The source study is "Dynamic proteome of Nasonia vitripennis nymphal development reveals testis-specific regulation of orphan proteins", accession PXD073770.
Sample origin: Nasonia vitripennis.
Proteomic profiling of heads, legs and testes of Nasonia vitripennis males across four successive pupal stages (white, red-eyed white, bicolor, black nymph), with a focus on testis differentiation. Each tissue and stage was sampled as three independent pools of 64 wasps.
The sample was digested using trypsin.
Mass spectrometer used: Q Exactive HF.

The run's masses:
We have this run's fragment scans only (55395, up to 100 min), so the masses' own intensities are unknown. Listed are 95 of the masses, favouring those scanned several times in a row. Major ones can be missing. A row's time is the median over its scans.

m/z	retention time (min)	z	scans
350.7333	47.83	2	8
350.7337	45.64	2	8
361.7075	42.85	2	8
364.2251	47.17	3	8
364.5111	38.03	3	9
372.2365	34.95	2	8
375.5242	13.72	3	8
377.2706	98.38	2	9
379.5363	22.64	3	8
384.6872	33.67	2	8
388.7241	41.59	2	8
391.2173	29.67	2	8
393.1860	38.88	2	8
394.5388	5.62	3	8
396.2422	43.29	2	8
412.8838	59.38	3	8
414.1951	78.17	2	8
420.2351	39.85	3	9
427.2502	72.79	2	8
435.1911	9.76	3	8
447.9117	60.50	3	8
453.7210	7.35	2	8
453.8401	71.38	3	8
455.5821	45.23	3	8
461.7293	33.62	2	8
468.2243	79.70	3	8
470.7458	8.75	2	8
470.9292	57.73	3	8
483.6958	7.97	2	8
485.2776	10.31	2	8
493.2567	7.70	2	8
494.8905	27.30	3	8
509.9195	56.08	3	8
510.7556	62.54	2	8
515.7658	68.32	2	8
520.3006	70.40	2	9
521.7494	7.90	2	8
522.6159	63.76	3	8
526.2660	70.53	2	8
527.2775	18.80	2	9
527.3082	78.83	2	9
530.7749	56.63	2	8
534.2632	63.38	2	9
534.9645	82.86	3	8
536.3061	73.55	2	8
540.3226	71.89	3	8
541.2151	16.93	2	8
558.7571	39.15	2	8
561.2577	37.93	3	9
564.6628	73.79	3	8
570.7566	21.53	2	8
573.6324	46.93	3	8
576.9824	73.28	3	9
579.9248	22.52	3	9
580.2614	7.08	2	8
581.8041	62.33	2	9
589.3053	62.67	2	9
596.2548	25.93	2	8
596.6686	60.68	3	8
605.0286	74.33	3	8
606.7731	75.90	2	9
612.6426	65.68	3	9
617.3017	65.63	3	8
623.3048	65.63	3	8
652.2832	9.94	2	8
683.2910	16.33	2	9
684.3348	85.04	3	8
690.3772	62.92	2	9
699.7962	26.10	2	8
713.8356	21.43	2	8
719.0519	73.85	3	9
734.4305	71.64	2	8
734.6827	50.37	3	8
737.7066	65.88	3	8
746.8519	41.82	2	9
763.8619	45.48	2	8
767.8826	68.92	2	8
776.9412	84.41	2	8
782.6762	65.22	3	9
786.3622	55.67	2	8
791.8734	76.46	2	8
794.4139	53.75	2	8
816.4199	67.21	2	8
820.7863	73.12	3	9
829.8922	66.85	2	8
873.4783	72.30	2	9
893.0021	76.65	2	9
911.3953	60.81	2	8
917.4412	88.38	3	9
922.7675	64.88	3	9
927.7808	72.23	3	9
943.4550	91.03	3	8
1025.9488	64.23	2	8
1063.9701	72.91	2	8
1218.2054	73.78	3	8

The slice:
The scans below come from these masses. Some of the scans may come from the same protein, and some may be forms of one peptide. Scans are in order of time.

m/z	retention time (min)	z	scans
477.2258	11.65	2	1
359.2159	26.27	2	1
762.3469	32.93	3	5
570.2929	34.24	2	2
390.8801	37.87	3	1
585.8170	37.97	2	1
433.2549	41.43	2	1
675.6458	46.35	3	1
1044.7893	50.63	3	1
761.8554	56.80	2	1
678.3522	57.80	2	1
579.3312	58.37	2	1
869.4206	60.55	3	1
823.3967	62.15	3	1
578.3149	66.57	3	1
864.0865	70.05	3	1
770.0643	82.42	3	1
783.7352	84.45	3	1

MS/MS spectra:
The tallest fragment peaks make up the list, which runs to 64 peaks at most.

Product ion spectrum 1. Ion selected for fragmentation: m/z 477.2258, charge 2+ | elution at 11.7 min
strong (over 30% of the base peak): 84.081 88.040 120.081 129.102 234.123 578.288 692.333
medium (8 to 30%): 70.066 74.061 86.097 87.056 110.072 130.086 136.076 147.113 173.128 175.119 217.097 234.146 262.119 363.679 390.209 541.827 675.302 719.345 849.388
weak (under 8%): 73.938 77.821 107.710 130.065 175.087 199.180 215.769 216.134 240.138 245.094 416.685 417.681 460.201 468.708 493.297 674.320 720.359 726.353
Sequences that fit:
  NFNTSSQR | 0.70
Source protein: Sulfatase N-terminal domain-containing protein (A0A7M6UCQ7), if the peptide is right
Fragment assignments:
y1	175.119
y3	390.209
y5	578.288
y6	692.333
b2	262.119
y6-H2O	674.320
y6-NH3	675.302
b2-NH3	245.094
a1	87.056
a2	234.123
prec-NH3++	468.708
T immonium	74.061
F immonium	120.081

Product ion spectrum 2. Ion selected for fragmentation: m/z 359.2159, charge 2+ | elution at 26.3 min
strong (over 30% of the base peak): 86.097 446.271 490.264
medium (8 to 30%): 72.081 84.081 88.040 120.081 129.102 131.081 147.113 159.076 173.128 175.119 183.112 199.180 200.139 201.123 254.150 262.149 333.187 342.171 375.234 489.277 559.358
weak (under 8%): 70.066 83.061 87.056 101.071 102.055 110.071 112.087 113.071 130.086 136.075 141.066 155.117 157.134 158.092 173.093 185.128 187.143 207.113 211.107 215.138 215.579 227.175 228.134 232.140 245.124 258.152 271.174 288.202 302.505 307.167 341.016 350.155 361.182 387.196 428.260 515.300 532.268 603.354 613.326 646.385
Sequences that fit:
  ASILTGR | 0.65
  ASIITGR | 0.30
The sequence fits with Ile and with Leu.
Source protein: Sulfatase N-terminal domain-containing protein (A0A7M6UCQ7)
Fragment assignments, assuming the first:
y1	175.119
y2	232.140
y3	333.187
y4	446.271
y5	559.358
y6	646.385
b2	159.076
y1-NH3	158.092
y4-H2O	428.260
y5-H2O++	271.174
b2-H2O	141.066
b3-H2O	254.150
a2	131.081
L/I immonium	86.097
R-NH3 immonium	112.087

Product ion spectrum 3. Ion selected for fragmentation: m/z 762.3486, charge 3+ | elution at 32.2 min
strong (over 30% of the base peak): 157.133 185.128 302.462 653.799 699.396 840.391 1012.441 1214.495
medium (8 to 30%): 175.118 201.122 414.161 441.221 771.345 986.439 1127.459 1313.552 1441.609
Sequences that fit: no confident match

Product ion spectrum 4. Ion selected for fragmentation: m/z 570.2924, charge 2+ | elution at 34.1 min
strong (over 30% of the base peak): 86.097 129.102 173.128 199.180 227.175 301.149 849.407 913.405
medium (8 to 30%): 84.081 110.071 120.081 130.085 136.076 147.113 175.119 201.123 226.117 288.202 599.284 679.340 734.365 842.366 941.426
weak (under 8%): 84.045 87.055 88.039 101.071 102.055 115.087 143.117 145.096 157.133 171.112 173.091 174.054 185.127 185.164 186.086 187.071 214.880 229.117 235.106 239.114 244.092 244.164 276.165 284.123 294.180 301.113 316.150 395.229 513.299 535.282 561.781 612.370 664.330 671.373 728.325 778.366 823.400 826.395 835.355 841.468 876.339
Sequences that fit:
  LIANEGM[+15.9949]TFK | 0.99
Source protein: Sulfatase N-terminal domain-containing protein (A0A7M6UCQ7)
Fragment assignments:
y1	147.113
y2	294.180
y3	395.229
y5	599.284
y6	728.325
y7	842.366
y8	913.405
b2	227.175
y1-H2O	129.102
y1-NH3	130.085
y5-CH4SO	535.282
y6-CH4SO	664.330
y7-CH4SO	778.366
y8-CH4SO	849.407
a2	199.180
prec-NH3++	561.781
int. IA-CO	157.133
int. IA	185.127
int. AN	186.086
int. EG	187.071
int. NE	244.092
int. NEG	301.113
E-H2O immonium	84.045
K-NH3 immonium	84.081
L/I immonium	86.097
N immonium	87.055
E immonium	102.055
F immonium	120.081

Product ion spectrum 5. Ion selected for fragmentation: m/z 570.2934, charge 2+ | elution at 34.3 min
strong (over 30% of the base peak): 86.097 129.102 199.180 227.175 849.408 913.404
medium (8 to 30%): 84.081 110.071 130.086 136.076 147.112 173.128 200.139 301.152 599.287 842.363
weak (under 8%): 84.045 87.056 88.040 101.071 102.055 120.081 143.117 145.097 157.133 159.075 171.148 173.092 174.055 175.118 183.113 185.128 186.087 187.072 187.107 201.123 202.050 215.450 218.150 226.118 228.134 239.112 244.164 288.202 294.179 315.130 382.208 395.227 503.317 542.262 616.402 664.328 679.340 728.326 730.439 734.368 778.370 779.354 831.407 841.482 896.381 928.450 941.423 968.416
The same precursor as scan 4 and at about the same time. Recurring here: scan 4's b2, y1, y2, y3, y5, y6, y7 and y8.
Sequences that fit:
  LIANEGM[+15.9949]TFK | 0.99
Source protein: Sulfatase N-terminal domain-containing protein (A0A7M6UCQ7)
Fragment assignments:
y1	147.112
y2	294.179
y3	395.227
y4	542.262
y5	599.287
y6	728.326
y7	842.363
y8	913.404
b2	227.175
y1-H2O	129.102
y1-NH3	130.086
y6-CH4SO	664.328
y7-CH4SO	778.370
y8-CH4SO	849.408
y8-NH3	896.381
a2	199.180
int. IA-CO	157.133
int. EG-CO	159.075
int. IA	185.128
int. AN	186.087
int. EG	187.072
int. ANE	315.130
E-H2O immonium	84.045
K-NH3 immonium	84.081
L/I immonium	86.097
N immonium	87.056
E immonium	102.055
F immonium	120.081

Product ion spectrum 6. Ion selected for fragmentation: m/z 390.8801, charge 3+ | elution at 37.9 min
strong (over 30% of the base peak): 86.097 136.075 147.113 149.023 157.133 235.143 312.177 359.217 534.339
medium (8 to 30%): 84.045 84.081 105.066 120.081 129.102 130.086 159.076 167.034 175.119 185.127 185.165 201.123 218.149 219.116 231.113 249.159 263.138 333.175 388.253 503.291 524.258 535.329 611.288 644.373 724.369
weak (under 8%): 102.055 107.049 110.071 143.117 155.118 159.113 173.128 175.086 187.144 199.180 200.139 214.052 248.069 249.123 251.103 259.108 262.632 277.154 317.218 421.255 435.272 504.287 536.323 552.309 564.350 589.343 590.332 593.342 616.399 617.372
Sequences that fit:
  ALYVISPDHR | 0.99
Source protein: 1-Cys peroxiredoxin (100116838, A0A7M7GD39)
Fragment assignments:
y1	175.119
y2	312.177
y4	524.258
y4++	262.632
y5	611.288
y6	724.369
b2	185.127
a2	157.133
L/I immonium	86.097
H immonium	110.071
Y immonium	136.075

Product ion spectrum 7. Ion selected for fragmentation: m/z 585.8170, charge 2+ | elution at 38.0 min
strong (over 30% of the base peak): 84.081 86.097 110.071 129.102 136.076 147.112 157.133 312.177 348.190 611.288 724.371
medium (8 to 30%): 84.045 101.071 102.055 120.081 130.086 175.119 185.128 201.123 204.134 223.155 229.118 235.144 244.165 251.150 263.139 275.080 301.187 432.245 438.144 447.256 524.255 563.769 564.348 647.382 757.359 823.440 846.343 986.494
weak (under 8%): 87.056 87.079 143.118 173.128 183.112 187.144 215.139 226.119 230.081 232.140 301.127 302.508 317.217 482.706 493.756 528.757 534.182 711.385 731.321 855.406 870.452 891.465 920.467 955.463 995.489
Same neutral mass as scan 6, in a different charge state and at about the same time. Shared peaks include scan 6's b2, y1, y2, y4, y5 and y6.
Sequences that fit:
  ALYVISPDHR | 0.99
Source protein: 1-Cys peroxiredoxin (100116838, A0A7M7GD39)
Fragment assignments:
y1	175.119
y2	312.177
y4	524.255
y5	611.288
y6	724.371
y7	823.440
y8	986.494
y8++	493.756
b2	185.128
b3	348.190
b4	447.256
a2	157.133
int. IS-CO	173.128
int. IS-H2O	183.112
int. IS	201.123
int. YV-CO	235.144
int. YV	263.139
L/I immonium	86.097
H immonium	110.071
Y immonium	136.076

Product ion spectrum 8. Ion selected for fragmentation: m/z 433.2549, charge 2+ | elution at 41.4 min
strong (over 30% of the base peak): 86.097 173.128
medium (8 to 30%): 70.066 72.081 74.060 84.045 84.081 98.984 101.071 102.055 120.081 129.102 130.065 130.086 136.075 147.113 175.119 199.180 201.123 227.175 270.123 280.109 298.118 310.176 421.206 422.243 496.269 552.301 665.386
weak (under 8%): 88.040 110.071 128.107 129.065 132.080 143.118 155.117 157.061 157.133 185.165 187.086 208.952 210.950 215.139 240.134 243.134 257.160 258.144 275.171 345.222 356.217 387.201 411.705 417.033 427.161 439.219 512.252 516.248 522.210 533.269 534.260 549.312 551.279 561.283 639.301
Sequences that fit:
  TVLIEYK | 0.99
Source protein: Sulfatase N-terminal domain-containing protein (A0A7M6UCQ7)
Fragment assignments:
y1	147.113
y2	310.176
y3	439.219
y4	552.301
y5	665.386
b2	201.123
y1-H2O	129.102
y1-NH3	130.086
y3-H2O	421.206
a1	74.060
a2	173.128
int. LI-CO	199.180
int. IE-CO	215.139
int. LI	227.175
int. IE	243.134
int. LIE	356.217
V immonium	72.081
E-H2O immonium	84.045
K-NH3 immonium	84.081
L/I immonium	86.097
E immonium	102.055
Y immonium	136.075

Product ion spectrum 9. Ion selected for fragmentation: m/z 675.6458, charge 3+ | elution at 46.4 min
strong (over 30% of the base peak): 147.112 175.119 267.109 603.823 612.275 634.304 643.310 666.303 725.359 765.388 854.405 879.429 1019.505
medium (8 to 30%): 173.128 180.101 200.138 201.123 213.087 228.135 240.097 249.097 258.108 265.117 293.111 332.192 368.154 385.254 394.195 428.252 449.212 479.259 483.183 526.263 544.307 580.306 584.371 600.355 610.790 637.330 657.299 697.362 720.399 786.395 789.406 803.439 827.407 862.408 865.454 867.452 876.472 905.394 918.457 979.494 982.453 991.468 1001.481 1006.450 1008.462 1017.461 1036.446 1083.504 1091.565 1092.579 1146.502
Sequences that fit:
  RYEYIEYENGQTFGQK | 0.90
Source protein: Uncharacterized protein (A0A7M7GG30)
Fragment assignments:
y1	147.112
y3	332.192
y4	479.259
y5	580.306
y7	765.388
y8	879.429
y9	1008.462
b3	449.212
b4	612.275
b5	725.359
b6	854.405
b7	1017.461
b8	1146.502
y8-NH3	862.408
a5	697.362

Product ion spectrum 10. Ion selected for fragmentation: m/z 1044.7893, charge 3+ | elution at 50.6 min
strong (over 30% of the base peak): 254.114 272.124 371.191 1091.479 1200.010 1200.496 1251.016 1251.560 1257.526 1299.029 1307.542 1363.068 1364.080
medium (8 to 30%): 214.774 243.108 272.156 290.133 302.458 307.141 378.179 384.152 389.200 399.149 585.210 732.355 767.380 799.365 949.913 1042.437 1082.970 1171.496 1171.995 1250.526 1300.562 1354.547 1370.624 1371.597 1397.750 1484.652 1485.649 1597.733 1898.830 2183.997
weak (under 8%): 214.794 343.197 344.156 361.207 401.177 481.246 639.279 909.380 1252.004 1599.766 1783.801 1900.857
Sequences that fit:
  STTVQNTGC[+57.0215]PADDADLNLSQC[+57.0215]DKNFAC[+57.0215]K as its M+2 isotope | 0.98
Source protein: Sulfatase N-terminal domain-containing protein (A0A7M6UCQ7)
Fragment assignments:
y2	307.141
y3	378.179
y5	639.279
y6	767.380
y8	1042.437
y10	1257.526
y11	1370.624
y12	1484.652
y13	1597.733
y13++	799.365
y15	1783.801
y16	1898.830
y16++	949.913
y19++	1091.479
y20++	1171.496
y21++	1200.010
y22++	1250.526
y23++	1307.542
b3	290.133
b4	389.200
b7	732.355
y19-NH3++	1082.970
y23-NH3++	1299.029
y24-NH3++	1363.068
b3-H2O	272.124
b4-H2O	371.191
a4	361.207
int. QN	243.108
int. QNT	344.156
int. PADD	399.149
int. QNTG	401.177
int. PADDAD	585.210
y20++ iso1	1171.995
y12 iso1	1485.649

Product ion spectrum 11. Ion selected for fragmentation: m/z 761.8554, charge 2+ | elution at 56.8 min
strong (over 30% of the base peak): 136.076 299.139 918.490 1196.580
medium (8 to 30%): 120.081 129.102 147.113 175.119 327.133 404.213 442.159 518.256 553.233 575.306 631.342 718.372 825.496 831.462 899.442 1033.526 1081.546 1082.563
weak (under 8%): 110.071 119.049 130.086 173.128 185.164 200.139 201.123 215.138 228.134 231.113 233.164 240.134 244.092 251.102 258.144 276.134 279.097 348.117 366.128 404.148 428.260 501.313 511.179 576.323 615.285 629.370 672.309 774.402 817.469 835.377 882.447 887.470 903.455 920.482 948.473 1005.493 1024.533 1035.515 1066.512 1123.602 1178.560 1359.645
Sequences that fit:
  YYDYSLSINGAEK | 0.99
Source protein: Sulfatase N-terminal domain-containing protein (A0A7M6UCQ7)
Fragment assignments:
y1	147.113
y4	404.213
y5	518.256
y6	631.342
y7	718.372
y8	831.462
y9	918.490
y10	1081.546
y11	1196.580
y12	1359.645
b2	327.133
b3	442.159
y1-H2O	129.102
y1-NH3	130.086
y2-H2O	258.144
y11-H2O	1178.560
a2	299.139
int. SL-CO	173.128
int. IN-CO	200.139
int. SL	201.123
int. IN	228.134
int. YS	251.102
int. YD	279.097
int. DYS-H2O	348.117
int. DYS	366.128
Y immonium	136.076
Likely interfering peptide: GAFIDQSQSLNVHIAQPTTEK [z=3] - b3 276.134, y5 575.306, y7 774.402, y10 1123.602

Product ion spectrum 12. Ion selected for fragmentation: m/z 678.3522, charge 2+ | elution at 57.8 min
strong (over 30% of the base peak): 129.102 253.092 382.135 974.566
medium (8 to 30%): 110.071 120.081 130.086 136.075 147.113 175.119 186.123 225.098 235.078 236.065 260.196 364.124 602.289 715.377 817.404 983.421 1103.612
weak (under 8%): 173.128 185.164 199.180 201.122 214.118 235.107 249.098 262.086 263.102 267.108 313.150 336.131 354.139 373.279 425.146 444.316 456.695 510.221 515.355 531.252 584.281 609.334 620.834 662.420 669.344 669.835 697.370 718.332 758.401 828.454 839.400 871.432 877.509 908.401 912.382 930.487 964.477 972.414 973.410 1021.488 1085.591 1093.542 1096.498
Sequences that fit:
  DHEPNTFAAILK | 0.99
Source protein: Sulfatase N-terminal domain-containing protein (A0A7M6UCQ7)
Fragment assignments:
y1	147.113
y2	260.196
y3	373.279
y4	444.316
y5	515.355
y6	662.420
y8	877.509
y9	974.566
y10	1103.612
y11++	620.834
b2	253.092
b3	382.135
b8	912.382
b8++	456.695
b9	983.421
b10	1096.498
y1-H2O	129.102
y1-NH3	130.086
y10-H2O	1085.591
b2-H2O	235.078
b3-H2O	364.124
a2	225.098
a3	354.139
prec-H2O++	669.344
prec-NH3++	669.835
int. HE-H2O	249.098
int. HE	267.108
int. PNT	313.150
int. PNTFA	531.252
int. PNTFAA	602.289
H immonium	110.071
F immonium	120.081
Likely interfering peptide: C[+57.0215]TYLVLDEADR [z=2] - y1 175.119, b2 262.086, b3 425.146, y6 718.332, y7 817.404, y8 930.487

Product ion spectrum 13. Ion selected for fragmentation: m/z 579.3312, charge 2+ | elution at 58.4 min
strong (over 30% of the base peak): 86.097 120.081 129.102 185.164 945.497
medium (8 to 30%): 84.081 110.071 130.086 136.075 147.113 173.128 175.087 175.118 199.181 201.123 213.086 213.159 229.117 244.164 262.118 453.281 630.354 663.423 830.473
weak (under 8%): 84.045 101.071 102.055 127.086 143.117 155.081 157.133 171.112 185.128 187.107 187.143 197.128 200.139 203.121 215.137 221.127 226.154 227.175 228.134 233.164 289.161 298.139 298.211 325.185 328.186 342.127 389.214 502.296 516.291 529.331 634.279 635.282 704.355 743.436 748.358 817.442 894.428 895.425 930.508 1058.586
Sequences that fit:
  VIDSLQLVDR | 0.99
Source protein: 1-Cys peroxiredoxin (100116838, A0A7M7GD39)
Fragment assignments:
y1	175.118
y3	389.214
y4	502.296
y5	630.354
y6	743.436
y7	830.473
y8	945.497
y9	1058.586
b2	213.159
b3	328.186
a2	185.164
int. SL-CO	173.128
int. SL	201.123
int. ID	229.117
Q-NH3 immonium	84.045
L/I immonium	86.097
Q immonium	101.071

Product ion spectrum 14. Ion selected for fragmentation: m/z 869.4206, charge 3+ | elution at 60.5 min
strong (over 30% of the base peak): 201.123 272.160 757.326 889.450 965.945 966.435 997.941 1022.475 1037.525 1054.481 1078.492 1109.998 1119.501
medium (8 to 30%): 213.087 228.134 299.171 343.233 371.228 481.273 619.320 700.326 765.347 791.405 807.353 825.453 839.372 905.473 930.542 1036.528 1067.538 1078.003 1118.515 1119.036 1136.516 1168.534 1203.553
Sequences that fit:
  SLAVQLGM[+15.9949]IDEEGKDDPANAM[+15.9949]TIR | 0.90
Source protein: 1-Cys peroxiredoxin (100116838, A0A7M7GD39)
Fragment assignments:
y8	889.450
y10	1119.501
y15++	839.372
y18++	997.941
y19++	1054.481
y20++	1118.515
y22++	1203.553
b2	201.123
b3	272.160
b4	371.228
y8-CH4SO	825.453
y18-CH4SO++	965.945
y20-NH3++	1109.998
b5-H2O	481.273
a4	343.233
int. DP	213.087
int. VQ	228.134
int. AVQ	299.171

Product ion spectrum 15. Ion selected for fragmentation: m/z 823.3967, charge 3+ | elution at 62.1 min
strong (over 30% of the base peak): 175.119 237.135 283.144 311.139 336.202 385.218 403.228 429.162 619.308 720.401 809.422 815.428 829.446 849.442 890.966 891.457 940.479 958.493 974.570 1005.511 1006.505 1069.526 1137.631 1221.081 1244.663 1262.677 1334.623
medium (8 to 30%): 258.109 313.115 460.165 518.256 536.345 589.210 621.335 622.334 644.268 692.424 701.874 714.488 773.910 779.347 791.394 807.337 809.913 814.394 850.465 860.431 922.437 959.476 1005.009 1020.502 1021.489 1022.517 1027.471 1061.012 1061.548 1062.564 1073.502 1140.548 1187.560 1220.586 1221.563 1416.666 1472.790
Sequences that fit:
  DSQEEVYAGSHQYPGQGVYLLK | 0.99
Source protein: Golgi resident protein GCP60 (100121026, A0A7M7G640)
Fragment assignments:
y4	536.345
y6	692.424
y9	974.570
y10	1137.631
y12++	701.874
y14++	773.910
y15++	809.422
y16++	890.966
y17++	940.479
y18++	1005.009
y19++	1069.526
b4	460.165
b5	589.210
y19-NH3++	1061.012
b3-H2O	313.115

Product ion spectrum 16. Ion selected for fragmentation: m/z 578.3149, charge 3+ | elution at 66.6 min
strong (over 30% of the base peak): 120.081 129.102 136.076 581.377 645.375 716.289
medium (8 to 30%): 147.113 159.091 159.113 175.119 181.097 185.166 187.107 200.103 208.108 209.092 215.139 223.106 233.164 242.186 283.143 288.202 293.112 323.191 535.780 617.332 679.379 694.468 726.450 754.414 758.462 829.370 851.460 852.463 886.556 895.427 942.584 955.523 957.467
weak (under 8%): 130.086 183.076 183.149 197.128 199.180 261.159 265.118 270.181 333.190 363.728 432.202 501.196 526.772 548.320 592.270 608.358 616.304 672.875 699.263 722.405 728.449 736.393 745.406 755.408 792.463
Sequences that fit:
  QPYETDIKIPLM[+15.9949]IR | 0.99
Source protein: Sulfatase N-terminal domain-containing protein (A0A7M6UCQ7)
Fragment assignments:
y1	175.119
y2	288.202
y4	548.320
y5	645.375
y5++	323.191
y6	758.462
y7	886.556
y10++	608.358
y11++	672.875
y12++	754.414
y5-CH4SO	581.377
y12-H2O++	745.406
b2-H2O	208.108
b2-NH3	209.092
b4-NH3	501.196
b6-H2O	716.289
b7-H2O	829.370
b8-H2O	957.467
b9-H2O++	535.780
Y immonium	136.076

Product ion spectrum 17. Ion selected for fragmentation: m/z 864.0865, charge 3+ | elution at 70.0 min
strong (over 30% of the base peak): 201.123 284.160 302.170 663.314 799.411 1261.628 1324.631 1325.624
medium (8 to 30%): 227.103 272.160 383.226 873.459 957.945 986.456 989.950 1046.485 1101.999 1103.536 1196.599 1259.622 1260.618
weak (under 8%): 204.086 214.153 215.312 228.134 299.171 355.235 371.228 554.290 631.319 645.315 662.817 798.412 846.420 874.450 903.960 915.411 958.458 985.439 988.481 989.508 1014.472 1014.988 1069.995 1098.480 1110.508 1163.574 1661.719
Relative to scan 14, this peptide measures about 16.00 Da lighter. Recurring here: scan 14's b2, b3 and b4. Moved by the same mass, divided by the ion's charge: scan 14's y8 to 873.459, y18++ to 989.950, y19++ to 1046.485, y20++ to 1110.508.
Sequences that fit:
  SLAVQLGM[+15.9949]IDEEGKDDPANAMTIR | 0.90
Source protein: 1-Cys peroxiredoxin (100116838, A0A7M7GD39)
Fragment assignments:
y8	873.459
y9	988.481
y15	1661.719
y18++	989.950
y19++	1046.485
y20++	1110.508
b2	201.123
b3	272.160
b4	371.228
y18-CH4SO++	957.945
y20-NH3++	1101.999
b8-H2O	798.412
b8-NH3	799.411
int. AVQ	299.171

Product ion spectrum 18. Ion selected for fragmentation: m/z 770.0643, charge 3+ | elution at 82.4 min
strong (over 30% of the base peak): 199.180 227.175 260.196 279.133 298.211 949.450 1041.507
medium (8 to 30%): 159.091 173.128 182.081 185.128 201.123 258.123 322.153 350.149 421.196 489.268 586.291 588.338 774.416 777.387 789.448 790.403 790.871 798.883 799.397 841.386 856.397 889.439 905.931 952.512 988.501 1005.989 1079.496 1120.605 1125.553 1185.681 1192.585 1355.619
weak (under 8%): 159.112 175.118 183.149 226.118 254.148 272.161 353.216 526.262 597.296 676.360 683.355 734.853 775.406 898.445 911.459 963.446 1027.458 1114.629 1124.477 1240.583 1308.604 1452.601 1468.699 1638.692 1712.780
Sequences that fit:
  LLALSVDQLDDHVDWVNDIK | 0.99
Source protein: 1-Cys peroxiredoxin (100116838, A0A7M7GD39)
Fragment assignments:
y2	260.196
y4	489.268
y5	588.338
y6	774.416
y7	889.439
y8	988.501
y10	1240.583
y11	1355.619
y12	1468.699
y12++	734.853
y13++	798.883
y14++	856.397
y15++	905.931
y16++	949.450
y17++	1005.989
y18++	1041.507
b2	227.175
b3	298.211
a2	199.180
int. LS-CO	173.128
int. LA	185.128
int. LS	201.123
int. ALS-H2O	254.148
int. ALS	272.161
W immonium	159.091

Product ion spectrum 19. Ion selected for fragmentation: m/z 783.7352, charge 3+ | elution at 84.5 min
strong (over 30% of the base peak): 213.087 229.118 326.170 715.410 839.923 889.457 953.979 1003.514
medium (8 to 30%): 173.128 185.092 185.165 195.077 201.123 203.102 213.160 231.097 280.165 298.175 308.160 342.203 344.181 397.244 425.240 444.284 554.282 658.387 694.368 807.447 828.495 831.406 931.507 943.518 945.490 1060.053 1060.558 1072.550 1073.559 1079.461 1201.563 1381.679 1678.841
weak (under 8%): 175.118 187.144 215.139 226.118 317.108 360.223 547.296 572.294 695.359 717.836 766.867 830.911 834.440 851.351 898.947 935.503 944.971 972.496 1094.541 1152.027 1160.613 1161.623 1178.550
Sequences that fit: not identified

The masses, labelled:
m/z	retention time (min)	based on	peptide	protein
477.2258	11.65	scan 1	NFNTSSQR (uncertain)	Sulfatase N-terminal domain-containing protein (A0A7M6UCQ7), if the peptide is right
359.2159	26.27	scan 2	ASILTGR (I or L uncertain)	Sulfatase N-terminal domain-containing protein (A0A7M6UCQ7)
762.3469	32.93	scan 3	not assigned	-
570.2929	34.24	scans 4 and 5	LIANEGM[+15.9949]TFK	Sulfatase N-terminal domain-containing protein (A0A7M6UCQ7)
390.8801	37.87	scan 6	ALYVISPDHR	1-Cys peroxiredoxin (A0A7M7GD39)
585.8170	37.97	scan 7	ALYVISPDHR	1-Cys peroxiredoxin (A0A7M7GD39)
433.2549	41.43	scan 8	TVLIEYK	Sulfatase N-terminal domain-containing protein (A0A7M6UCQ7)
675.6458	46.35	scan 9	RYEYIEYENGQTFGQK	Uncharacterized protein (A0A7M7GG30)
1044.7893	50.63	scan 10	STTVQNTGC[+57.0215]PADDADLNLSQC[+57.0215]DKNFAC[+57.0215]K as its M+2 isotope	Sulfatase N-terminal domain-containing protein (A0A7M6UCQ7)
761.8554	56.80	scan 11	YYDYSLSINGAEK	Sulfatase N-terminal domain-containing protein (A0A7M6UCQ7)
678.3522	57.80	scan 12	DHEPNTFAAILK	Sulfatase N-terminal domain-containing protein (A0A7M6UCQ7)
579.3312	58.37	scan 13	VIDSLQLVDR	1-Cys peroxiredoxin (A0A7M7GD39)
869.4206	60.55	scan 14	SLAVQLGM[+15.9949]IDEEGKDDPANAM[+15.9949]TIR	1-Cys peroxiredoxin (A0A7M7GD39)
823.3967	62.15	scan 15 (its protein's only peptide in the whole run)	DSQEEVYAGSHQYPGQGVYLLK	Golgi resident protein GCP60 (A0A7M7G640) (rests on one peptide)
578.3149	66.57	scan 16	QPYETDIKIPLM[+15.9949]IR	Sulfatase N-terminal domain-containing protein (A0A7M6UCQ7)
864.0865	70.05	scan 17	SLAVQLGM[+15.9949]IDEEGKDDPANAMTIR	1-Cys peroxiredoxin (A0A7M7GD39)
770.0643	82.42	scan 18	LLALSVDQLDDHVDWVNDIK	1-Cys peroxiredoxin (A0A7M7GD39)
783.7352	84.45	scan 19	not assigned	-

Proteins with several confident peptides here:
- Scans 2, 4, 5, 8, 10, 11, 12 and 16: 7 peptides of Sulfatase N-terminal domain-containing protein (A0A7M6UCQ7). These scans cover residues 52-61, 75-81, 105-116, 158-170, 319-332, 380-386 and 390-417 of its 501 residues. Scan 1 may belong here too.
- Scans 6, 7, 13, 14, 17 and 18: 4 peptides of 1-Cys peroxiredoxin (100116838, A0A7M7GD39). These scans cover residues 64-83, 104-137 and 158-167 of its 220 residues.